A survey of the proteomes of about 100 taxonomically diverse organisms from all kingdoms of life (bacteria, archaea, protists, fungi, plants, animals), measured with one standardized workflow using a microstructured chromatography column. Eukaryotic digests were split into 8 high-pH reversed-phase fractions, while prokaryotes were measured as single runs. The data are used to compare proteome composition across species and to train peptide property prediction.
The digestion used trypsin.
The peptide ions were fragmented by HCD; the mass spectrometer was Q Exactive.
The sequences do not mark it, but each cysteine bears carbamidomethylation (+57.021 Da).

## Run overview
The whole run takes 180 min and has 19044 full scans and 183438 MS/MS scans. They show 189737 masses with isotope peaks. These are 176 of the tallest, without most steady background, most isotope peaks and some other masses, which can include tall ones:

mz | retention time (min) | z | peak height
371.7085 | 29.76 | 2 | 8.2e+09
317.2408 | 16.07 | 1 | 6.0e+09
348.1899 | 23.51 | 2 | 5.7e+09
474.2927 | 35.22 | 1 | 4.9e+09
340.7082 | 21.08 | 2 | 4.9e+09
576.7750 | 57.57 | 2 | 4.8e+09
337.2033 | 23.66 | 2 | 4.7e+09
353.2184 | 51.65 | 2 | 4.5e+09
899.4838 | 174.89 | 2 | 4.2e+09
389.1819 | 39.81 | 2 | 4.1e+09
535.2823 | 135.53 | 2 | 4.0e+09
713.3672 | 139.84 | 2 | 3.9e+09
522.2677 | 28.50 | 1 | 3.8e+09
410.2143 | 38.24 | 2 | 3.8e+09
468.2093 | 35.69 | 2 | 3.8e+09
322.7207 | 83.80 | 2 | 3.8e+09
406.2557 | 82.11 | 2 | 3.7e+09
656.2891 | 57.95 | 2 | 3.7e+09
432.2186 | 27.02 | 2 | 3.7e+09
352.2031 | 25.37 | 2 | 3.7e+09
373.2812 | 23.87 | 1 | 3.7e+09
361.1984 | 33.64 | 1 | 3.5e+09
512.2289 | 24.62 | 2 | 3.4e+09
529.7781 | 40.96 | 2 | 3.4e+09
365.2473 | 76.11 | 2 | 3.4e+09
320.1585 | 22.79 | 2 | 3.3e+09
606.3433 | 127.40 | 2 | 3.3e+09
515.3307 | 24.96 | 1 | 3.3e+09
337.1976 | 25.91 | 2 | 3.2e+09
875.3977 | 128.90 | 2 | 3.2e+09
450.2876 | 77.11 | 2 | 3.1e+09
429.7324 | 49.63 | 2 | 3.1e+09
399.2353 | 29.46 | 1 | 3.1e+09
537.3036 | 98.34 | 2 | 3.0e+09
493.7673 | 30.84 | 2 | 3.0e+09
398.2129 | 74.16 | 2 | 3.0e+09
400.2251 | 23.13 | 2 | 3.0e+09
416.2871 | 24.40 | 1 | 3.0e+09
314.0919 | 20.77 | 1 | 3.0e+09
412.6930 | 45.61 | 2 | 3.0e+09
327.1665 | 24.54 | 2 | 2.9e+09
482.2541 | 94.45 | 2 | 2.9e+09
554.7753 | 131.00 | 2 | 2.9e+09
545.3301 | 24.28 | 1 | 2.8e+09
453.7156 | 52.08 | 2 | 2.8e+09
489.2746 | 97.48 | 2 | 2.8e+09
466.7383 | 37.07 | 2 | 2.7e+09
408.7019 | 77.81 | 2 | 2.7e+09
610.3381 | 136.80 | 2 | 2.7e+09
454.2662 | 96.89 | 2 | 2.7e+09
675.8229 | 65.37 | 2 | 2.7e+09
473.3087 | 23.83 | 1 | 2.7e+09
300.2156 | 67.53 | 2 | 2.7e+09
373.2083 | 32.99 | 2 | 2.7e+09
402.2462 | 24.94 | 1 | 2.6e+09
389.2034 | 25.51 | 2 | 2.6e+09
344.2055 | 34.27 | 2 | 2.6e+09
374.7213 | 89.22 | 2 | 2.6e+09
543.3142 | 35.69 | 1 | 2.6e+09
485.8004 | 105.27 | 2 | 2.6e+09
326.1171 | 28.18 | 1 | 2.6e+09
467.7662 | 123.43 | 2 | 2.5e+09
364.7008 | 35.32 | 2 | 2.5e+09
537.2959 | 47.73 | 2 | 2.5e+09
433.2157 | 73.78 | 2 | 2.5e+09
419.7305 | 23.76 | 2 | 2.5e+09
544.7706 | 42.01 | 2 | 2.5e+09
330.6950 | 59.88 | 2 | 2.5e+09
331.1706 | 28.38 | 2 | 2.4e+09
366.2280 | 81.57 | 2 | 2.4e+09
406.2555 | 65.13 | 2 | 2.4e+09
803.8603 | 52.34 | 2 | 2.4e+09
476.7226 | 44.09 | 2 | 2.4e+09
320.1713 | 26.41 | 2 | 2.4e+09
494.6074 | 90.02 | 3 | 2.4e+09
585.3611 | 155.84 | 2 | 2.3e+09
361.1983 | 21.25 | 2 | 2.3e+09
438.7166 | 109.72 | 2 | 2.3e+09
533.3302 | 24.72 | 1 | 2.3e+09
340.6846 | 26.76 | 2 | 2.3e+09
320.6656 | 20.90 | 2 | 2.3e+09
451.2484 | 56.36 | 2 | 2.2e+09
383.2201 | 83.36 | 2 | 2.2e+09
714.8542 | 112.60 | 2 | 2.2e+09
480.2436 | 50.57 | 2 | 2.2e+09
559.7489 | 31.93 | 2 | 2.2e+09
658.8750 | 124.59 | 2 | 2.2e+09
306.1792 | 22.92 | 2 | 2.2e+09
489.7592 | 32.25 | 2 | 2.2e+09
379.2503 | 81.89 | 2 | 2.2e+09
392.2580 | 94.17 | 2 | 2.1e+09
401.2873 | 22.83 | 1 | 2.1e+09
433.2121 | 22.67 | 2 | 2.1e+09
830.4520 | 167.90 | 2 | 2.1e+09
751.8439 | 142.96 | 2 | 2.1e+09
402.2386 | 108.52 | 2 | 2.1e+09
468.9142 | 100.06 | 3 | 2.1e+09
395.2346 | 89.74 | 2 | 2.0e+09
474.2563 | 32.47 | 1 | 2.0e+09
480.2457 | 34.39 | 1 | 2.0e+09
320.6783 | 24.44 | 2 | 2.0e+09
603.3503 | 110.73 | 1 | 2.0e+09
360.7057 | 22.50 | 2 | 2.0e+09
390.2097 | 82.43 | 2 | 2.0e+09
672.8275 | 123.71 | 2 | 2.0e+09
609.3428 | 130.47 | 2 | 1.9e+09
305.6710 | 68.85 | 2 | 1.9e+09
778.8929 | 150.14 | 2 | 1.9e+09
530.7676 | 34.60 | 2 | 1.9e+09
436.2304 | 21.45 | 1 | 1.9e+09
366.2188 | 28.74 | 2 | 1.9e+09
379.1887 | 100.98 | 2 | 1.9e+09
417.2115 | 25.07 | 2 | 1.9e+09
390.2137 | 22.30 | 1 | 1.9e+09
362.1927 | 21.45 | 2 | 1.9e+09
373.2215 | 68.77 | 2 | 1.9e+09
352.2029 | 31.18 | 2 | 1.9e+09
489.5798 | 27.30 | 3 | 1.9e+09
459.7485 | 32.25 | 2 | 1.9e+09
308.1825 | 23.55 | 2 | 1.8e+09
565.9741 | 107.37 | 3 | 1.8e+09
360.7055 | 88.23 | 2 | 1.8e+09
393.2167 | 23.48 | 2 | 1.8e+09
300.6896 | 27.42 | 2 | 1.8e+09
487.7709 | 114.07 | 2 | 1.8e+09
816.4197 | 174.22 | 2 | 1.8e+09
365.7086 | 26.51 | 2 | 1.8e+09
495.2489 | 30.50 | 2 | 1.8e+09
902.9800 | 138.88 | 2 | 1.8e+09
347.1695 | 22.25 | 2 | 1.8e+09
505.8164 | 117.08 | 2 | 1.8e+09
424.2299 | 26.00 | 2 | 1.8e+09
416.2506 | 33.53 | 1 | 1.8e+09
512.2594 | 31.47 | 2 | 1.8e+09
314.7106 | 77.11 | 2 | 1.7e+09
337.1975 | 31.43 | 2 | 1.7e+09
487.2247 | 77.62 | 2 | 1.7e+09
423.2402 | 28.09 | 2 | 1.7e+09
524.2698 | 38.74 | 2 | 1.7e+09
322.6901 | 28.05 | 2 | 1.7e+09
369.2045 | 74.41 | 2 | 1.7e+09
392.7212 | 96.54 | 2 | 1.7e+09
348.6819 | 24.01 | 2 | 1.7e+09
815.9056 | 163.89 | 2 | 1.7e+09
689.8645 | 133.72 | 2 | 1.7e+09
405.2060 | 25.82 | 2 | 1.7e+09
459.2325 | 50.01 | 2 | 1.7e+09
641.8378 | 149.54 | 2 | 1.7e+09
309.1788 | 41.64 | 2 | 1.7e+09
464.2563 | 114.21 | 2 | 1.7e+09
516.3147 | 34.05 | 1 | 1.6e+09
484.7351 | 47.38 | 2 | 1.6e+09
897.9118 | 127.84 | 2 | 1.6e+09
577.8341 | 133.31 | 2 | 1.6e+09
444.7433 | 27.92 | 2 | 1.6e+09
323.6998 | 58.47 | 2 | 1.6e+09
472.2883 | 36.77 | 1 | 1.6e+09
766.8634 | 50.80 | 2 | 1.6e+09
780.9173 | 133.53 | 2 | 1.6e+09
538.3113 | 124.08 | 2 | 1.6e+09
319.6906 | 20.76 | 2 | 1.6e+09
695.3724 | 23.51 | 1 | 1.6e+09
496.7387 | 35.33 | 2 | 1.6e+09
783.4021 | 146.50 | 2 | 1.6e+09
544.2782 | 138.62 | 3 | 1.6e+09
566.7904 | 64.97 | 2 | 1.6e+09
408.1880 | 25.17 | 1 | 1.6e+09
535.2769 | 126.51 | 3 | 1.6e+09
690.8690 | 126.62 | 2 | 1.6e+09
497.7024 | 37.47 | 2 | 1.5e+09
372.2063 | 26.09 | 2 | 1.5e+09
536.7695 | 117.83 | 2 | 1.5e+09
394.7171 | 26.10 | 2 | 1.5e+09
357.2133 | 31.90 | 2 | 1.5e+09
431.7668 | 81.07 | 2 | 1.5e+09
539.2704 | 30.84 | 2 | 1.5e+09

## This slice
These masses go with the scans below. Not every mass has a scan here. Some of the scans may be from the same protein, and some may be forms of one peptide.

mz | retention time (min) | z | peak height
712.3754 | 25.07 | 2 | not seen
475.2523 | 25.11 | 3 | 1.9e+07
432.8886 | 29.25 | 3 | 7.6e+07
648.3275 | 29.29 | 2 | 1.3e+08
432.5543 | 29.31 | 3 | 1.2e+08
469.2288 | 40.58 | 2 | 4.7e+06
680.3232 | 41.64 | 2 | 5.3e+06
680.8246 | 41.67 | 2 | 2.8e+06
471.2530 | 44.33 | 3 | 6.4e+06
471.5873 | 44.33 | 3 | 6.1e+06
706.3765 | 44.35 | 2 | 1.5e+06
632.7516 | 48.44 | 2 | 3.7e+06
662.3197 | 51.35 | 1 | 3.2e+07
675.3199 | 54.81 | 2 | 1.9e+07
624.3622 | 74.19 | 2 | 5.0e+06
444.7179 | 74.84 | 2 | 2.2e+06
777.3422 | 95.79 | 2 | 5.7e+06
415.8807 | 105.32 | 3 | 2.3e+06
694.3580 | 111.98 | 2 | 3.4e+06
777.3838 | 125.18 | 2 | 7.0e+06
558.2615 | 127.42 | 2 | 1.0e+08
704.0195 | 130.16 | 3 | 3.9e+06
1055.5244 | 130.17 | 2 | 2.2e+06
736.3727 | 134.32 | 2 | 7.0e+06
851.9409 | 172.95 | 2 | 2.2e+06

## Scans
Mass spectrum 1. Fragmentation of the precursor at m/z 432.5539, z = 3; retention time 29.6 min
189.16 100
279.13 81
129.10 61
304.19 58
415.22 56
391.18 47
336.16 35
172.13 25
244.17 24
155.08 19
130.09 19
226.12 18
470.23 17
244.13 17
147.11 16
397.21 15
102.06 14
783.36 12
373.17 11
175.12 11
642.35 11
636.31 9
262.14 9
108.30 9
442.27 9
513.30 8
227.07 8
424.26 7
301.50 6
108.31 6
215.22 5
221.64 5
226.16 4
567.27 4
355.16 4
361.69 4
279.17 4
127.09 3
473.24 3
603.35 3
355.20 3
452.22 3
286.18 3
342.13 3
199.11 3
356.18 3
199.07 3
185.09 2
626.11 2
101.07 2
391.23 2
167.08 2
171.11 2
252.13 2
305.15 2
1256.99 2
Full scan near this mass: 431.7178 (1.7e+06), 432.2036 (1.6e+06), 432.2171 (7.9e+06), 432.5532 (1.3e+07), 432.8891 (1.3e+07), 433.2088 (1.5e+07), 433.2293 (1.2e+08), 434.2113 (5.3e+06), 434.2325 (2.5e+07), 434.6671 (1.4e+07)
Rank 1: KPEDPSEAPTPK (0.99)
Ion assignments: 102.06 E immonium; 129.10 y1-H2O; 130.09 y1-NH3; 147.11 y1; 221.64 y4^2; 226.16 b2; 244.17 y2; 355.20 b3; 356.18 y7-H2O^2; 424.26 y4-H2O; 442.27 y4; 452.22 b4-H2O; 470.23 b4; 513.30 y5; 567.27 b5; 636.31 b6-H2O; 642.35 y6; 783.36 b7

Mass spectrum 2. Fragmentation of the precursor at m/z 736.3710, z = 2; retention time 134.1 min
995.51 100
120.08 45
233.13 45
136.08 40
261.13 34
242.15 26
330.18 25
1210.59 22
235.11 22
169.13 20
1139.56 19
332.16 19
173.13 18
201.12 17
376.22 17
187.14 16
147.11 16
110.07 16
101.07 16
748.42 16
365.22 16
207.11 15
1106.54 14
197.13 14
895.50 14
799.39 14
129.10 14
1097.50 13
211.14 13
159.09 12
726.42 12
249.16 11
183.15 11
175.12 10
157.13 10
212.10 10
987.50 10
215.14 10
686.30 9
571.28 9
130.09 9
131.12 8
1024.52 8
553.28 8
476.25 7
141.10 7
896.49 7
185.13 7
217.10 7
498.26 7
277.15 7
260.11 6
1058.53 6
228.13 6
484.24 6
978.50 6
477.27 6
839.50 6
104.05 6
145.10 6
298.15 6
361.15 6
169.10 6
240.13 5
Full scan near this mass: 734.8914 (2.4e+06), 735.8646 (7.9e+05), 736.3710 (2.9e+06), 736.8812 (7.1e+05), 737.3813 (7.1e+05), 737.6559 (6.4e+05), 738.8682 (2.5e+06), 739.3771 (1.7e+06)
Rank 1: FSLQPVLDSSYSK as its M+1 isotope (0.70); FSLQ[+0.9840]PVLDSSYSK (0.20)
Ion assignments for the first candidate: 101.07 Q immonium; 120.08 F immonium; 129.10 y1-H2O; 130.09 y1-NH3; 136.08 Y immonium; 147.11 y1; 207.11 a2; 217.10 b2-H2O; 235.11 b2; 330.18 b3-H2O; 476.25 b4; 484.24 y4; 498.26 y9^2; 553.28 y10-H2O^2; 571.28 y5; 686.30 y6; 799.39 y7; 987.50 b9; 995.51 y9; 1106.54 y10-NH3

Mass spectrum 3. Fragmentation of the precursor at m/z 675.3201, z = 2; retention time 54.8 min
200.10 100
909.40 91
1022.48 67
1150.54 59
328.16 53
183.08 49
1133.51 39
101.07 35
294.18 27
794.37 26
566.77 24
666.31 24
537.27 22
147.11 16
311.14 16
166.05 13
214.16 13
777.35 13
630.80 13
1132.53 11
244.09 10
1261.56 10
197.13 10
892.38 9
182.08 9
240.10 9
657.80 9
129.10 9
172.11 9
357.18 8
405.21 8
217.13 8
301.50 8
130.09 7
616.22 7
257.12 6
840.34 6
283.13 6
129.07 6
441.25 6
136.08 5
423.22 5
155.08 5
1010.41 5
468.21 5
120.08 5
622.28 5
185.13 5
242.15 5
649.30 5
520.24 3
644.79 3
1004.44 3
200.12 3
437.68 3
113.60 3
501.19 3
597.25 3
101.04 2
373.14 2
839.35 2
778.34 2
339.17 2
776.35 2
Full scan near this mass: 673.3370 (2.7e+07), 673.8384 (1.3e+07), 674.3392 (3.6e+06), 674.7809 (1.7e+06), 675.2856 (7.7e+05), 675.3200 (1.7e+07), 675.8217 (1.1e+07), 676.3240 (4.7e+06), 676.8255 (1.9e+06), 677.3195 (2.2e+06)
Rank 1: AQQIDQENEFK (0.99)
Ion assignments: 101.07 Q immonium; 120.08 F immonium; 129.10 y1-H2O; 130.09 y1-NH3; 147.11 y1; 172.11 a2; 183.08 b2-NH3; 200.10 b2; 214.16 int QI-CO; 242.15 int QI; 244.09 int DQ; 257.12 int QQ; 294.18 y2; 311.14 b3-NH3; 328.16 b3; 357.18 int QID; 373.14 int DQE; 405.21 y3-H2O; 423.22 y3; 441.25 b4; 501.19 int QENE; 520.24 y4-NH3; 537.27 y4; 566.77 y9-H2O^2; 630.80 y10-H2O^2; 666.31 y5; 776.35 y6-H2O; 777.35 y6-NH3; 794.37 y6; 892.38 y7-NH3; 909.40 y7; 1022.48 y8; 1132.53 y9-H2O; 1133.51 y9-NH3; 1150.54 y9; 1261.56 y10-NH3

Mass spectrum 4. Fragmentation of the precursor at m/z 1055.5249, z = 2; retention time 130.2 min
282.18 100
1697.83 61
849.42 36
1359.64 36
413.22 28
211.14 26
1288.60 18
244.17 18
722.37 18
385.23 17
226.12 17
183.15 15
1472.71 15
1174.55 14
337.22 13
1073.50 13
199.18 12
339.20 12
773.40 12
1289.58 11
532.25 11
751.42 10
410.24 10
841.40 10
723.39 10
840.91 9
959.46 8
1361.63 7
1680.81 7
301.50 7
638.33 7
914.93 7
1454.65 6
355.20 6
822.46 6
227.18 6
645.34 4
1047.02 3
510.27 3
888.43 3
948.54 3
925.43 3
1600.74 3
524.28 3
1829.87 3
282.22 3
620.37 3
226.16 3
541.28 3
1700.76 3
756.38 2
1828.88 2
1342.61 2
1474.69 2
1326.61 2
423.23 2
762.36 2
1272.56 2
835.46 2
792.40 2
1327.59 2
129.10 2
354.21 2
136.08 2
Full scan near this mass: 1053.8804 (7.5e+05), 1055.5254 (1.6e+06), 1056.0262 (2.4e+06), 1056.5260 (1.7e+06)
Rank 1: PLAMPQLANTNADQLCQPK (0.99)
Ion assignments: 129.10 y1-H2O; 183.15 a2; 211.14 b2; 226.12 int PQ; 226.16 y2-H2O; 244.17 y2; 282.18 b3; 339.20 int PQL; 354.21 y3-H2O; 355.20 y3-NH3; 385.23 a4; 410.24 int PQLA; 413.22 b4; 510.27 b5; 524.28 int PQLAN; 532.25 y4; 638.33 b6; 645.34 y5; 751.42 b7; 773.40 y6; 822.46 b8; 840.91 y15-NH3^2; 841.40 y15-NH3^2 13C; 849.42 y15^2; 888.43 y7; 914.93 y16^2; 959.46 y8; 1047.02 precursor-NH3^2; 1073.50 y9; 1174.55 y10; 1288.60 y11; 1342.61 y12-NH3; 1359.64 y12; 1472.71 y13; 1680.81 y15-NH3; 1697.83 y15; 1828.88 y16; 1829.87 y16 13C

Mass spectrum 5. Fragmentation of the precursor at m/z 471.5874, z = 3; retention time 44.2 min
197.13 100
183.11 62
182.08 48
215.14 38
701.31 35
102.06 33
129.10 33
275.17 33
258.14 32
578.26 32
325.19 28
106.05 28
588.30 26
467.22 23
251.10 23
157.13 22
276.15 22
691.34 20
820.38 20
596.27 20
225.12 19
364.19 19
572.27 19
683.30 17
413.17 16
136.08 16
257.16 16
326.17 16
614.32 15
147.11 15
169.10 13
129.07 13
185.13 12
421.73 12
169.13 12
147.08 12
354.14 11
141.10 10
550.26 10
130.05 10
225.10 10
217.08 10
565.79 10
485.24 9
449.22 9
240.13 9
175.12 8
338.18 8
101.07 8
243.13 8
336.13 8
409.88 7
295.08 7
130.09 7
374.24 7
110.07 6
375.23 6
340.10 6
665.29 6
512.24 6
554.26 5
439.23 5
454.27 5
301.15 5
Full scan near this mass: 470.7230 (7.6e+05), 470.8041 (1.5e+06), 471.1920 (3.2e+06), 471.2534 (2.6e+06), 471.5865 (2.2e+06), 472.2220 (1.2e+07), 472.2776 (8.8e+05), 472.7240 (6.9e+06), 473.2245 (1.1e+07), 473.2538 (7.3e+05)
Rank 1: LAPAEDVKPSEQK as its M+1 isotope (0.90)
Ion assignments: 101.07 Q immonium; 102.06 E immonium; 129.10 y1-H2O; 130.09 y1-NH3; 147.11 y1; 157.13 a2; 185.13 b2; 257.16 y2-H2O; 258.14 y2-NH3; 275.17 y2; 409.88 y11^3; 565.79 y10^2; 588.30 y5; 614.32 y11^2

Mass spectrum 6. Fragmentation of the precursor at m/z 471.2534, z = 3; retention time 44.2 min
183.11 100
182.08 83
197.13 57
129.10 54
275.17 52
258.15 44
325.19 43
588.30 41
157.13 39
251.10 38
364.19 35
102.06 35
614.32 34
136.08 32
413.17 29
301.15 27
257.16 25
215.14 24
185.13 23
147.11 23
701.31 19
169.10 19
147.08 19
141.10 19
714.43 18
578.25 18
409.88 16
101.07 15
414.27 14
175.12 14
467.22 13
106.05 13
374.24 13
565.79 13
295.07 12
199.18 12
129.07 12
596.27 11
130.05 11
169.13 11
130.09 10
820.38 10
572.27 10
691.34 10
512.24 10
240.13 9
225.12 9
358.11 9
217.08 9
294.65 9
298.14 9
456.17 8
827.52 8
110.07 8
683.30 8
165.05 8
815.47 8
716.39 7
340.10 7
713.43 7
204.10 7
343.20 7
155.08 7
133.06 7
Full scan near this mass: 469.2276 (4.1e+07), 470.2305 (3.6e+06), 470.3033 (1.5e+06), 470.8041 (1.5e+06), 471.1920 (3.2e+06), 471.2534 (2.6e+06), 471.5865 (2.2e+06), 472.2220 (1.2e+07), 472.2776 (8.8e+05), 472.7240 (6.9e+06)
Rank 1: LAPAEDVKPSEQK (0.99)
Ion assignments: 101.07 Q immonium; 102.06 E immonium; 129.10 y1-H2O; 130.09 y1-NH3; 147.11 y1; 157.13 a2; 185.13 b2; 240.13 int APA; 257.16 y2-H2O; 258.15 y2-NH3; 275.17 y2; 294.65 y5^2; 298.14 int PAE; 343.20 int DVK; 409.88 y11^3; 413.17 int PAED; 512.24 int PAEDV; 565.79 y10^2; 588.30 y5; 614.32 y11^2; 716.39 y6; 815.47 y7

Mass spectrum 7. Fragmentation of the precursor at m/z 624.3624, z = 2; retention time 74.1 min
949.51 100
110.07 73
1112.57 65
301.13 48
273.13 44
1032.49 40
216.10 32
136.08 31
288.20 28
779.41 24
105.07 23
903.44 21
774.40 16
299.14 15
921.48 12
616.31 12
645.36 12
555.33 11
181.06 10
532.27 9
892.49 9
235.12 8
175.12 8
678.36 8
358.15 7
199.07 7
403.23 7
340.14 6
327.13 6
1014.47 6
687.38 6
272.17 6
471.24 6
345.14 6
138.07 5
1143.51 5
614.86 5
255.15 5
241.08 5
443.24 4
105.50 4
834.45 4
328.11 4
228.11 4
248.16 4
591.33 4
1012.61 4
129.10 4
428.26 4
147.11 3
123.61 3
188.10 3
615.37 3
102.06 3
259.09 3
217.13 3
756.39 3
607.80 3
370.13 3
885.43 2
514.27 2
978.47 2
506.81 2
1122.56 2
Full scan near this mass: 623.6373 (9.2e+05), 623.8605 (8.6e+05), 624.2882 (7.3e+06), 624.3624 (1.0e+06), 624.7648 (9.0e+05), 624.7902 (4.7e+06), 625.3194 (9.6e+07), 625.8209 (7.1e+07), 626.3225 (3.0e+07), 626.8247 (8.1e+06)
Rank 1: unassigned

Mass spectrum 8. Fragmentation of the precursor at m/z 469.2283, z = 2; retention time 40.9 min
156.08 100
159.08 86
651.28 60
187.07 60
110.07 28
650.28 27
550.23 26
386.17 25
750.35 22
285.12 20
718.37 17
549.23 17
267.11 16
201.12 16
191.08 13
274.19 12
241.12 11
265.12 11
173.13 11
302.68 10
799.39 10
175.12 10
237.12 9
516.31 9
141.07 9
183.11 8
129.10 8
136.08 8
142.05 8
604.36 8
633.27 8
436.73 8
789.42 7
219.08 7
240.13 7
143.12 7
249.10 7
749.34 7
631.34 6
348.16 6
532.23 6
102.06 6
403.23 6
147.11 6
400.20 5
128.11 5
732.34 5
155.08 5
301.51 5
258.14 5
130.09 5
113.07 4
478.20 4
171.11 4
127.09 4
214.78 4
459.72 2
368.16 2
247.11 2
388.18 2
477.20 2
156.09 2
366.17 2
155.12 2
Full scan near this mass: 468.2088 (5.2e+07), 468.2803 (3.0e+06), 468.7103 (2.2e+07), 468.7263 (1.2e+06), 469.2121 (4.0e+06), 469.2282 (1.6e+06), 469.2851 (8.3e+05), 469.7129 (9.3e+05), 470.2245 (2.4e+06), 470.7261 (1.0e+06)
Rank 1: M[+15.9949]ASDIEVR as its M+1 isotope (0.90)
Ion assignments: 102.06 E immonium; 155.08 b2-CH4SO; 175.12 y1; 191.08 a2; 219.08 b2; 274.19 y2; 403.23 y3; 436.73 precursor-CH4SO^2; 516.31 y4; 631.34 y5; 718.37 y6; 789.42 y7

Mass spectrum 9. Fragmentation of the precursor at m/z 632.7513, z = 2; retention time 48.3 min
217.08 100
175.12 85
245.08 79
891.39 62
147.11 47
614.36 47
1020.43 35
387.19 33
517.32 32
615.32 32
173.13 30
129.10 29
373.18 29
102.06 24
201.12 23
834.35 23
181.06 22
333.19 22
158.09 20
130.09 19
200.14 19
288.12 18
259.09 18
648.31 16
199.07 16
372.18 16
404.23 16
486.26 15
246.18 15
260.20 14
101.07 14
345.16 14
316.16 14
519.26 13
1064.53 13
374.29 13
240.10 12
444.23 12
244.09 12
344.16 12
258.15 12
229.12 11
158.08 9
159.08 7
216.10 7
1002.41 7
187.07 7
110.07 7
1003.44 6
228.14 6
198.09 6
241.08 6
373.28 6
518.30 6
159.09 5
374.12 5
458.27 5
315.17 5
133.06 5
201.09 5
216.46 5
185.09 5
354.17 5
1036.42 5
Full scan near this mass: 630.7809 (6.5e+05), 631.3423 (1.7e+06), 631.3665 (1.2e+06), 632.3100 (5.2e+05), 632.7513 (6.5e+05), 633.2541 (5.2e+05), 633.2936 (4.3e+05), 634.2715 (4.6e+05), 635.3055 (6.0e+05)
Rank 1: DEEGGEEDAWK (0.99)
Ion assignments: 102.06 E immonium; 129.10 y1-H2O; 130.09 y1-NH3; 147.11 y1; 159.09 W immonium; 217.08 a2; 244.09 int EGG; 245.08 b2; 316.16 y2-NH3; 333.19 y2; 374.12 b3; 404.23 y3; 519.26 y4; 648.31 y5; 834.35 y7; 891.39 y8; 1002.41 y9-H2O; 1020.43 y9

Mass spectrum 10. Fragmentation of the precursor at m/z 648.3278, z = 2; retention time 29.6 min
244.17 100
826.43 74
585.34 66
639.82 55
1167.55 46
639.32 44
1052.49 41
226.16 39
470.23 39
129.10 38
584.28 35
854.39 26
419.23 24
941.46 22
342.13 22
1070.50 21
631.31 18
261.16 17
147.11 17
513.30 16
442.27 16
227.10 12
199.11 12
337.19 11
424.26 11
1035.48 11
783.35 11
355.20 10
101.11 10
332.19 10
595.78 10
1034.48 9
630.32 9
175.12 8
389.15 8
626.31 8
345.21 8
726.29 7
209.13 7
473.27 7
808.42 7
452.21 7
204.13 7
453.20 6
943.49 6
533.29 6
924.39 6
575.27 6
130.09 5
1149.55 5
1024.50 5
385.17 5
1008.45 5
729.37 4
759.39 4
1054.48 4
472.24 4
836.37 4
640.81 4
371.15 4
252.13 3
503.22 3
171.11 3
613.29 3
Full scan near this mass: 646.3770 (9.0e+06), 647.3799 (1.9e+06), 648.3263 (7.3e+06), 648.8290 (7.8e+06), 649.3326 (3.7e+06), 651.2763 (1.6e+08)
Same neutral mass as scan 1, at another charge and at about the same time. Recurring here: scan 1's b2, b3, b4, b7, y1, y2, y4 and y5.
Rank 1: KPEDPSEAPTPK (0.99)
Ion assignments: 101.11 a1; 129.10 y1-H2O; 130.09 y1-NH3; 147.11 y1; 171.11 int PT-CO; 199.11 int PT; 209.13 b2-NH3; 226.16 b2; 227.10 int PE; 244.17 y2; 337.19 b3-H2O; 342.13 int PED; 345.21 y3; 355.20 b3; 385.17 int PSEA; 424.26 y4-H2O; 442.27 y4; 452.21 b4-H2O; 453.20 b4-NH3; 470.23 b4; 513.30 y5; 575.27 b11^2; 584.28 y11^2; 639.32 precursor-H2O^2; 639.82 precursor-NH3^2; 783.35 b7; 808.42 y8-H2O; 826.43 y8; 854.39 b8; 941.46 y9; 1024.50 a10; 1034.48 b10-H2O; 1035.48 b10-H2O 13C; 1052.49 b10; 1070.50 y10; 1149.55 b11; 1167.55 y11

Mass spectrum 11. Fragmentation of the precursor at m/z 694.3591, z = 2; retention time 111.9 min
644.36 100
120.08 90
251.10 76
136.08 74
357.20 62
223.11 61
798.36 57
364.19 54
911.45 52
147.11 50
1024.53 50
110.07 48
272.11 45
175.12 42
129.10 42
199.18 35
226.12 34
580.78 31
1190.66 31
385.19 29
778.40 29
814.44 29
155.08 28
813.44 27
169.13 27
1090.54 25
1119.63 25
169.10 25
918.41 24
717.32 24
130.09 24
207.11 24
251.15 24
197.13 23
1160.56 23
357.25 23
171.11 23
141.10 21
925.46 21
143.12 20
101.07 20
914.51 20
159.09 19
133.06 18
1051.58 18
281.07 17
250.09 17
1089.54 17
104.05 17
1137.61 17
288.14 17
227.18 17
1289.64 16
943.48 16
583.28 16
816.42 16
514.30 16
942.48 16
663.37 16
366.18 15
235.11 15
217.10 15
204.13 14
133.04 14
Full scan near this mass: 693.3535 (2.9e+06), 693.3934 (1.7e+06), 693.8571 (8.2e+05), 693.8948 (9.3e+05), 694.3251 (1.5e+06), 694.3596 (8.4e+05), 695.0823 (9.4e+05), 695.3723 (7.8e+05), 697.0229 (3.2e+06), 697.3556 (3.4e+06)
Rank 1: SYILLSQDYTGK (0.99)
Ion assignments: 101.07 Q immonium; 129.10 y1-H2O; 130.09 y1-NH3; 136.08 Y immonium; 147.11 y1; 204.13 y2; 223.11 a2; 251.10 b2; 364.19 b3; 583.28 y5; 798.36 y7; 911.45 y8; 1024.53 y9; 1137.61 y10

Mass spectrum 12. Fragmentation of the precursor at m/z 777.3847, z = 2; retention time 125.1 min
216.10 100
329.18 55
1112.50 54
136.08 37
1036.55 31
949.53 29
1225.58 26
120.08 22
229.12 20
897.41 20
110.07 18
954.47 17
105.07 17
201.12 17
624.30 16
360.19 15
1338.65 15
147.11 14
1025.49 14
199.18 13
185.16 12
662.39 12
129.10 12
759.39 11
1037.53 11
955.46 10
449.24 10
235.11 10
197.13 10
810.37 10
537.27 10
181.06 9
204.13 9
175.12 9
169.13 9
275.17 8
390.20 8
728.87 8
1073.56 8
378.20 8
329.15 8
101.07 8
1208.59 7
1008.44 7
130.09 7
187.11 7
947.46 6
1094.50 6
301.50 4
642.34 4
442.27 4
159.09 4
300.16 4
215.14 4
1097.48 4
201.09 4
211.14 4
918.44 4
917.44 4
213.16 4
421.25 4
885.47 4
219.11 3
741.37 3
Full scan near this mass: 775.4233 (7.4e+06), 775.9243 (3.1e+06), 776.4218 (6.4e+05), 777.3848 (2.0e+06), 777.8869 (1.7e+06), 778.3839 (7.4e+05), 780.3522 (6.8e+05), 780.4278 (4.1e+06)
Rank 1: SQLISQSWSFDAGK (0.99)
Ion assignments: 101.07 Q immonium; 120.08 F immonium; 129.10 y1-H2O; 130.09 y1-NH3; 147.11 y1; 159.09 W immonium; 187.11 y2-NH3; 201.12 int IS; 204.13 y2; 216.10 b2; 235.11 int SF; 275.17 y3; 329.18 b3; 390.20 y4; 442.27 b4; 537.27 y5; 624.30 y6; 810.37 y7; 897.41 y8; 1008.44 y9-NH3; 1025.49 y9; 1094.50 y10-H2O; 1112.50 y10; 1225.58 y11; 1338.65 y12

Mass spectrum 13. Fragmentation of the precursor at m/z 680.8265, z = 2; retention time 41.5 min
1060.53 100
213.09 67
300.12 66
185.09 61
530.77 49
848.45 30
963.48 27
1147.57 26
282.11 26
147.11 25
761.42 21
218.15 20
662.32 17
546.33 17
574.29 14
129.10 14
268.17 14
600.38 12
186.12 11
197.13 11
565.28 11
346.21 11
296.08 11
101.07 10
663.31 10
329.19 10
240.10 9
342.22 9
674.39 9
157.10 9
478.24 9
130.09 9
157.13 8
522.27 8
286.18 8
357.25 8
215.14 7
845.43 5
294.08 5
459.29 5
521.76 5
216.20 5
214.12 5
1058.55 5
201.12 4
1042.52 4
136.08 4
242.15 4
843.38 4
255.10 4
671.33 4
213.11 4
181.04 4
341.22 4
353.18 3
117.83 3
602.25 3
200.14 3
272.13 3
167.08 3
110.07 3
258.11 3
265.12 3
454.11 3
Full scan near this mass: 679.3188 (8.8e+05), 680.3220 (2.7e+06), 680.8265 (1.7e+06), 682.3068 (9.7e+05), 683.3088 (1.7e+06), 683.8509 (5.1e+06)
Rank 1: DPSPDSSQSLQAK as its M+1 isotope (0.99)
Ion assignments: 101.07 Q immonium; 129.10 y1-H2O; 130.09 y1-NH3; 147.11 y1; 185.09 a2; 201.12 y2-NH3; 213.09 b2; 218.15 y2; 242.15 int LQ; 272.13 a3; 282.11 b3-H2O; 300.12 b3; 329.19 y3-NH3; 346.21 y3; 459.29 y4; 521.76 y10-H2O^2; 522.27 y10-H2O^2 13C; 530.77 y10^2; 546.33 y5; 565.28 y11-H2O^2; 574.29 y11^2; 674.39 y6; 761.42 y7; 848.45 y8; 963.48 y9; 1042.52 y10-H2O; 1060.53 y10; 1147.57 y11

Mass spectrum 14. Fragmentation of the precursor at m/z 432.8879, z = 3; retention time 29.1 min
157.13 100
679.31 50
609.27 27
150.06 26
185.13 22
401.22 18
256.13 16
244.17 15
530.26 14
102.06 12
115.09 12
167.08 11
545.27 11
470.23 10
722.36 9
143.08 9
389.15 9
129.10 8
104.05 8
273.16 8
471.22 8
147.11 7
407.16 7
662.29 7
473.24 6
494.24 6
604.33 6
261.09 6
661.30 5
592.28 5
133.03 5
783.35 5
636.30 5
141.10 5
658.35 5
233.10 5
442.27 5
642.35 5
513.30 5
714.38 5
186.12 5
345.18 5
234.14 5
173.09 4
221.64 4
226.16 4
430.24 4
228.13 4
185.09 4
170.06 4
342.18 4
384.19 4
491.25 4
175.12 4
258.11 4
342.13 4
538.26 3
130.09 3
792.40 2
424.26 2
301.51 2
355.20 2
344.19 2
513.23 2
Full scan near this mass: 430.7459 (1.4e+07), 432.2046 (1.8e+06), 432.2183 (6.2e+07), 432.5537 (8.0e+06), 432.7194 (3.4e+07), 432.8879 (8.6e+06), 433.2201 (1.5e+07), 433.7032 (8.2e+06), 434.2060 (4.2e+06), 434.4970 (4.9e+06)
Rank 1: KPEDPSEAPTPK as its M+1 isotope (0.90)
Ion assignments: 102.06 E immonium; 129.10 y1-H2O; 130.09 y1-NH3; 147.11 y1; 221.64 y4^2; 226.16 b2; 244.17 y2; 355.20 b3; 424.26 y4-H2O; 442.27 y4; 470.23 b4; 513.30 y5; 636.30 b6-H2O; 642.35 y6; 783.35 b7

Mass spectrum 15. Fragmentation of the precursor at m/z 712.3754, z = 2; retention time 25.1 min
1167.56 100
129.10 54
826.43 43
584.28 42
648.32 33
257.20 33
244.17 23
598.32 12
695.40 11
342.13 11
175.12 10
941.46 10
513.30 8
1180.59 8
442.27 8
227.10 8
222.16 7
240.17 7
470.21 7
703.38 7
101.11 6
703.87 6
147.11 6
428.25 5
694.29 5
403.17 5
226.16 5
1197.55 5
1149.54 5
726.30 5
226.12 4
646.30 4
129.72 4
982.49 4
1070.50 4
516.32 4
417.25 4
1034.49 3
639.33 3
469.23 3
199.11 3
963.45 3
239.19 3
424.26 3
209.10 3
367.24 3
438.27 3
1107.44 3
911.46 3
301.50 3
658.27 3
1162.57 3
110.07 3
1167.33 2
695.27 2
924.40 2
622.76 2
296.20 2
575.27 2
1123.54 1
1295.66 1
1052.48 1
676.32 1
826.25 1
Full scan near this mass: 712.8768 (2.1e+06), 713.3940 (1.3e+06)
Compared with scan 10, the neutral mass is about 128.10 Da heavier. The peaks in common include scan 10's y2, y4, y5, y8, y9, y10, y11 and y11^2. Moved by the same mass, divided by the ion's charge: scan 10's b4 to 598.32 (b5 here), b7 to 911.46 (b8 here), b8 to 982.49 (b9 here), b10 to 1180.59 (b11 here), b11^2 to 639.33 (b12^2 here).
Rank 1: KKPEDPSEAPTPK (0.99)
Ion assignments: 101.11 a1; 129.10 y1-H2O; 147.11 y1; 199.11 int PT; 226.16 y2-H2O; 227.10 int PE; 239.19 b2-H2O; 240.17 b2-NH3; 244.17 y2; 257.20 b2; 342.13 int PED; 424.26 y4-H2O; 442.27 y4; 513.30 y5; 584.28 y11^2; 598.32 b5; 639.33 b12^2; 826.43 y8; 911.46 b8; 941.46 y9; 982.49 b9; 1070.50 y10; 1149.54 y11-H2O; 1162.57 b11-H2O; 1167.56 y11; 1180.59 b11

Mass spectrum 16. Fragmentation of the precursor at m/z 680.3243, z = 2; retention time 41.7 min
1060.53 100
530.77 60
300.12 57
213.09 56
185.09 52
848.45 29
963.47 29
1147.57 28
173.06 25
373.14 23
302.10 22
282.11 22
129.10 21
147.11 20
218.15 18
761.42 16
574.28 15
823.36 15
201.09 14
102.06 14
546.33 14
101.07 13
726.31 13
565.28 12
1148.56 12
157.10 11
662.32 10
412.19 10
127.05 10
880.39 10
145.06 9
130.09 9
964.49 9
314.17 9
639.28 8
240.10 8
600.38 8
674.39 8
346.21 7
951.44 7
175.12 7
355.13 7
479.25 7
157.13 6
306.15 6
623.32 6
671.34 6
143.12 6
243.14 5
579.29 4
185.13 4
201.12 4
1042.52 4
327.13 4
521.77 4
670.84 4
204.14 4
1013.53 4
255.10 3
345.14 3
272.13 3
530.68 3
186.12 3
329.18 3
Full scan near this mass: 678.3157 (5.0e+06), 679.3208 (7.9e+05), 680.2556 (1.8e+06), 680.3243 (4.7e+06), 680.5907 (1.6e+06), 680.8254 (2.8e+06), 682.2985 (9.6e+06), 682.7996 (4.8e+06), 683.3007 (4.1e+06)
Rank 1: DPSPDSSQSLQAK (0.99)
Ion assignments: 101.07 Q immonium; 129.10 y1-H2O; 130.09 y1-NH3; 147.11 y1; 185.09 a2; 201.12 y2-NH3; 213.09 b2; 218.15 y2; 272.13 a3; 282.11 b3-H2O; 300.12 b3; 329.18 y3-NH3; 346.21 y3; 521.77 y10-H2O^2; 530.77 y10^2; 546.33 y5; 565.28 y11-H2O^2; 574.28 y11^2; 674.39 y6; 761.42 y7; 848.45 y8; 963.47 y9; 1042.52 y10-H2O; 1060.53 y10; 1147.57 y11

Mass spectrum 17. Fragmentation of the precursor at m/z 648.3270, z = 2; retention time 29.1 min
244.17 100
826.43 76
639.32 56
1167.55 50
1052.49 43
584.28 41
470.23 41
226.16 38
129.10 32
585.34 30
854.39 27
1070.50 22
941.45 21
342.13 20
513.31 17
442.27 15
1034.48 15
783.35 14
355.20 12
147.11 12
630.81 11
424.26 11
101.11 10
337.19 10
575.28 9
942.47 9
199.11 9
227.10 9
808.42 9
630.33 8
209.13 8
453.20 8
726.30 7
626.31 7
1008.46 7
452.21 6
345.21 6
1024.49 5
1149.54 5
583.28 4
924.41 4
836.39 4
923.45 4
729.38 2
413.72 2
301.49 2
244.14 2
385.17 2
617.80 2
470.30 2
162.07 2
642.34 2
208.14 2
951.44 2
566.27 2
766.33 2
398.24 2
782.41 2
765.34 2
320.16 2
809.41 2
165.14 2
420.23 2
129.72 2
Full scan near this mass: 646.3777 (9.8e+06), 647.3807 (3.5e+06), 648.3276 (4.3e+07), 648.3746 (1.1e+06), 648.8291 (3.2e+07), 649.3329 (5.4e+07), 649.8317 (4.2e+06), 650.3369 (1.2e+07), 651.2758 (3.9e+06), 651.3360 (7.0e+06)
Same neutral mass as scan 1, in a different charge state and at about the same time. Recurring here: that scan's b3, b4, b7, y1, y2, y4, y5 and y6.
Rank 1: KPEDPSEAPTPK (0.99)
Ion assignments: 101.11 a1; 129.10 y1-H2O; 147.11 y1; 199.11 int PT; 208.14 b2-H2O; 209.13 b2-NH3; 226.16 b2; 227.10 int PE; 244.17 y2; 337.19 b3-H2O; 342.13 int PED; 345.21 y3; 355.20 b3; 385.17 int PSEA; 413.72 y8^2; 424.26 y4-H2O; 442.27 y4; 452.21 b4-H2O; 453.20 b4-NH3; 470.23 b4; 513.31 y5; 566.27 b11-H2O^2; 575.28 b11^2; 583.28 int PSEAPT; 584.28 y11^2; 639.32 precursor-H2O^2; 642.34 y6; 729.38 y7; 765.34 b7-H2O; 766.33 b7-NH3; 783.35 b7; 808.42 y8-H2O; 809.41 y8-NH3; 826.43 y8; 854.39 b8; 923.45 y9-H2O; 941.45 y9; 951.44 b9; 1024.49 a10; 1034.48 b10-H2O; 1052.49 b10; 1070.50 y10; 1149.54 b11; 1167.55 y11

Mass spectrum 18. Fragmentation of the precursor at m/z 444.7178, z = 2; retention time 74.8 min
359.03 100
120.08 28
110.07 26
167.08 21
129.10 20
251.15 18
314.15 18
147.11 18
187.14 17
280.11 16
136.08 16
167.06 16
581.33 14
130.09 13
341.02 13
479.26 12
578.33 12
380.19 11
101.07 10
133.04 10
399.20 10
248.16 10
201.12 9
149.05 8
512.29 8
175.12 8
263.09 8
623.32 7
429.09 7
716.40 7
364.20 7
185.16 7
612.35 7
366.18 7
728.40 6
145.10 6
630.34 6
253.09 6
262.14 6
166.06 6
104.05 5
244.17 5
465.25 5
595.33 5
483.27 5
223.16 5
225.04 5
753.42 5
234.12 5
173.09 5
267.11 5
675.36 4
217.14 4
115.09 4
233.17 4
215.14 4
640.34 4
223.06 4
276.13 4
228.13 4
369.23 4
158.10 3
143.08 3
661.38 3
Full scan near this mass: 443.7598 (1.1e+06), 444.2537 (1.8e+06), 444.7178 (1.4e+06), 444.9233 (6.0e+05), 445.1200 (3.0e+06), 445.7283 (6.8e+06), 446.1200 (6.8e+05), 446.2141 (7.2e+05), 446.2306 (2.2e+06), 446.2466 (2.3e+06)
Rank 1: CFGYLTK (0.95)
Ion assignments: 120.08 F immonium; 129.10 y1-H2O; 130.09 y1-NH3; 133.04 a1; 136.08 Y immonium; 147.11 y1; 248.16 y2; 280.11 a2; 581.33 y5; 728.40 y6

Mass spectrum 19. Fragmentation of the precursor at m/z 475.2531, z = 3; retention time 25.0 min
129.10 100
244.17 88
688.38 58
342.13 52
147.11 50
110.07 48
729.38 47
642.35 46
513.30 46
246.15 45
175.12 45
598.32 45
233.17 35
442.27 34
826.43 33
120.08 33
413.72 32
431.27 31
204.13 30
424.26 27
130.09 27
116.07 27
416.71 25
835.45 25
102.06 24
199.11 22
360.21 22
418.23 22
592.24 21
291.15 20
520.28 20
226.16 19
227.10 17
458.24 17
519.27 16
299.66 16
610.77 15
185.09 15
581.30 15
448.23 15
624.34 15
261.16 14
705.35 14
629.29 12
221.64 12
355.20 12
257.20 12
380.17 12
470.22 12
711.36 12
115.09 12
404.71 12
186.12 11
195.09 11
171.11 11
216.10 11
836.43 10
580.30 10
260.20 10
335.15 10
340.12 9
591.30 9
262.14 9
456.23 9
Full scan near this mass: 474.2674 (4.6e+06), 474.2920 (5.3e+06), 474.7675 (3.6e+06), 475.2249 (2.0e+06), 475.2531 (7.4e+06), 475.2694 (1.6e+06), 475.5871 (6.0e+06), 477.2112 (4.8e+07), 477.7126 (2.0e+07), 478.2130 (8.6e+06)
Same neutral mass as scan 15, in a different charge state and at about the same time. The peaks in common include scan 15's b2, b5, y1, y2, y4, y5 and y8.
Rank 1: KKPEDPSEAPTPK (0.99)
Ion assignments: 102.06 E immonium; 129.10 b2^2; 130.09 y1-NH3; 147.11 y1; 171.11 int PT-CO; 185.09 int PS; 199.11 int PT; 221.64 y4^2; 226.16 y2-H2O; 227.10 int PE; 244.17 y2; 257.20 b2; 291.15 b5-NH3^2; 299.66 b5^2; 342.13 int PED; 355.20 int KPE; 404.71 y8-H2O^2; 413.72 y8^2; 424.26 y4-H2O; 442.27 y4; 456.23 b8^2; 470.22 int KPED; 513.30 y5; 598.32 b5; 624.34 y6-H2O; 642.35 y6; 729.38 y7; 826.43 y8

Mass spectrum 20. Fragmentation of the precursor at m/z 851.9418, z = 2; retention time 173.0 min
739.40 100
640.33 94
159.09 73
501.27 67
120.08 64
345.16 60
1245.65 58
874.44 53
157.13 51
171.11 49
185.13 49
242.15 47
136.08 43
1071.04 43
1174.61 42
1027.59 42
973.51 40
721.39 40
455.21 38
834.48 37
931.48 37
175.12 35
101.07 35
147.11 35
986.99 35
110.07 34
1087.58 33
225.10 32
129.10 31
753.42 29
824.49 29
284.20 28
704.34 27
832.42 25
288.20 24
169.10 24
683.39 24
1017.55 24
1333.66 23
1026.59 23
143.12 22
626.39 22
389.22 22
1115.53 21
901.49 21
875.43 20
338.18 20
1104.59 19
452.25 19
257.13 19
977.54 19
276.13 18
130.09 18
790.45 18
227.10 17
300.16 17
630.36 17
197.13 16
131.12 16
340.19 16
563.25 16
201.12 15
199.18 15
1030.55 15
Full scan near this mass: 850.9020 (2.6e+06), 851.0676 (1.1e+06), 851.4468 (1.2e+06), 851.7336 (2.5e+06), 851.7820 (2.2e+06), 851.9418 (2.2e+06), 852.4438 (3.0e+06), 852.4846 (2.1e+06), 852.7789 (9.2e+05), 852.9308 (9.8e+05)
Rank 1: AIVDYYFVELNVEK as its M+1 isotope (0.40)
Ion assignments: 120.08 F immonium; 129.10 y1-H2O; 130.09 y1-NH3; 136.08 Y immonium; 147.11 y1; 157.13 a2; 185.13 b2; 284.20 b3; 977.54 y8

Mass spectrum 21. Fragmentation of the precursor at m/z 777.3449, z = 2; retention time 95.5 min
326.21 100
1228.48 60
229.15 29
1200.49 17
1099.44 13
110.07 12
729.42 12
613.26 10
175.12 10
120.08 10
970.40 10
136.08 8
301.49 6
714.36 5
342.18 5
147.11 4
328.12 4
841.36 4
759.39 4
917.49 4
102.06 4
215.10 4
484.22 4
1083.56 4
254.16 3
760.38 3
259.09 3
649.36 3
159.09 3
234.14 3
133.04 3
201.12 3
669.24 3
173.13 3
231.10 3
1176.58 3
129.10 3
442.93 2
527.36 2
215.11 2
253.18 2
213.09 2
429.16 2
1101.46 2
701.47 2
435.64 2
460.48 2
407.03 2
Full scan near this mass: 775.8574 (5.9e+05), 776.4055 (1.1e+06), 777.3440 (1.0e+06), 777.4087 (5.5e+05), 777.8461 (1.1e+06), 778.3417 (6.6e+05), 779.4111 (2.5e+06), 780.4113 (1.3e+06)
Rank 1: RPDDEPMEEEPPL (0.95)
Ion assignments: 102.06 E immonium; 213.09 int PD; 229.15 y2; 231.10 int EE-CO; 254.16 b2; 259.09 int EE; 326.21 y3; 328.12 int PDD; 484.22 b4; 613.26 b5; 841.36 b7; 970.40 b8; 1099.44 b9; 1200.49 a10; 1228.48 b10

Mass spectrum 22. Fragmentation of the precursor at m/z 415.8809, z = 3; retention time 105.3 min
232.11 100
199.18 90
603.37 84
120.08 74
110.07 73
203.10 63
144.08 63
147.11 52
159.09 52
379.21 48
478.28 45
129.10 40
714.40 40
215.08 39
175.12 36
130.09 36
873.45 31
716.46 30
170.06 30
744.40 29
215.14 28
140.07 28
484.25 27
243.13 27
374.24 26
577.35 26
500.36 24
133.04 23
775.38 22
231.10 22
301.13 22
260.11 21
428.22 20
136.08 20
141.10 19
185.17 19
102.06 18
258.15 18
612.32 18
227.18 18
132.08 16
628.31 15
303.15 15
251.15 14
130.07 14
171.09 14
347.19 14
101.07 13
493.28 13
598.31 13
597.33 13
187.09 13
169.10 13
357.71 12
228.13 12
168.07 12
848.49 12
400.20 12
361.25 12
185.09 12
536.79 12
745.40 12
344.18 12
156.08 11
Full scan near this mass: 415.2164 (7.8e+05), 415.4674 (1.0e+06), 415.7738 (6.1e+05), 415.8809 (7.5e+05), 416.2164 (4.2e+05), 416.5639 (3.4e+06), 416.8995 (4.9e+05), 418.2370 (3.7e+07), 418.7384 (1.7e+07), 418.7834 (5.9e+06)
Rank 1: CVIEFLHAEK (0.99)
Ion assignments: 102.06 E immonium; 110.07 H immonium; 120.08 F immonium; 129.10 y1-H2O; 130.09 y1-NH3; 133.04 a1; 147.11 y1; 232.11 a2; 258.15 y2-H2O; 260.11 b2; 347.19 y3; 428.22 y7-H2O^2; 484.25 y4; 597.33 y5; 744.40 y6; 873.45 y7

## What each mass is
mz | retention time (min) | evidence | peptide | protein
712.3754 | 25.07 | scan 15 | KKPEDPSEAPTPK | HMGA1
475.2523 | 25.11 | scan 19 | KKPEDPSEAPTPK | HMGA1
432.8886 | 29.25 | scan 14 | KPEDPSEAPTPK as its M+1 isotope | HMGA1
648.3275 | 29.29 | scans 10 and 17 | KPEDPSEAPTPK | HMGA1
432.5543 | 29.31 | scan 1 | KPEDPSEAPTPK | HMGA1
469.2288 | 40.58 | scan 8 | M[+15.9949]ASDIEVR as its M+1 isotope | HMGA1
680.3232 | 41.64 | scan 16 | DPSPDSSQSLQAK | TUBGCP6
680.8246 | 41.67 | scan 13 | DPSPDSSQSLQAK as its M+1 isotope | TUBGCP6
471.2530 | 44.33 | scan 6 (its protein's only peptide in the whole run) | LAPAEDVKPSEQK | MNT (rests on one peptide)
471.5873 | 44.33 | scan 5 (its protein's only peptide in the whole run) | LAPAEDVKPSEQK as its M+1 isotope | MNT (rests on one peptide)
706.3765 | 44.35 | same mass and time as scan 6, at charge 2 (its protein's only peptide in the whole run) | LAPAEDVKPSEQK | MNT (rests on one peptide)
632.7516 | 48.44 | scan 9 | DEEGGEEDAWK | TUBGCP6
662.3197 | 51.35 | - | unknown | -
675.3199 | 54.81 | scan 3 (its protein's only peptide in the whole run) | AQQIDQENEFK | IVD (rests on one peptide)
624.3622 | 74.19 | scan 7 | unknown | -
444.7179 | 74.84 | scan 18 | CFGYLTK | HDAC4
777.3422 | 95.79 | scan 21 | RPDDEPMEEEPPL | HDAC4
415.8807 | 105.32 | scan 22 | CVIEFLHAEK | HMGA1
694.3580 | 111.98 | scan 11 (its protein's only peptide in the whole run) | SYILLSQDYTGK | SKI (rests on one peptide)
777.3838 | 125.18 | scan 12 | SQLISQSWSFDAGK | TUBGCP6
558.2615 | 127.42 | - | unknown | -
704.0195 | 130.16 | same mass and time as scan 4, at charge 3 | PLAMPQLANTNADQLCQPK | TUBGCP6
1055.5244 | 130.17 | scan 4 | PLAMPQLANTNADQLCQPK | TUBGCP6
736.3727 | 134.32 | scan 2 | FSLQPVLDSSYSK as its M+1 isotope (uncertain) | TUBGCP6
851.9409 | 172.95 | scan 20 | AIVDYYFVELNVEK as its M+1 isotope (only a guess) | TUBGCP6, if the peptide is right

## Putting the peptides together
- Scans 1, 8, 10, 14, 15, 17, 19 and 22: 4 peptides of High mobility group protein HMG-I/HMG-Y (HMGA1, A0A8V1A865). These scans cover residues 34-41, 46-55 and 118-130 of its 291 residues.
- Scans 2, 4, 9, 12, 13 and 16: 5 peptides of Gamma-tubulin complex component 6 (TUBGCP6, A0A8V0XBU0). These scans cover residues 415-427, 874-892, 1284-1296, 1323-1333 and 1669-1682 of its 1759 residues. Scan 20 may belong here too.
- Scans 18 and 21: 2 peptides of Histone deacetylase 4 (HDAC4, P83038). These scans cover residues 948-954 and 1068-1080 of its 1080 residues.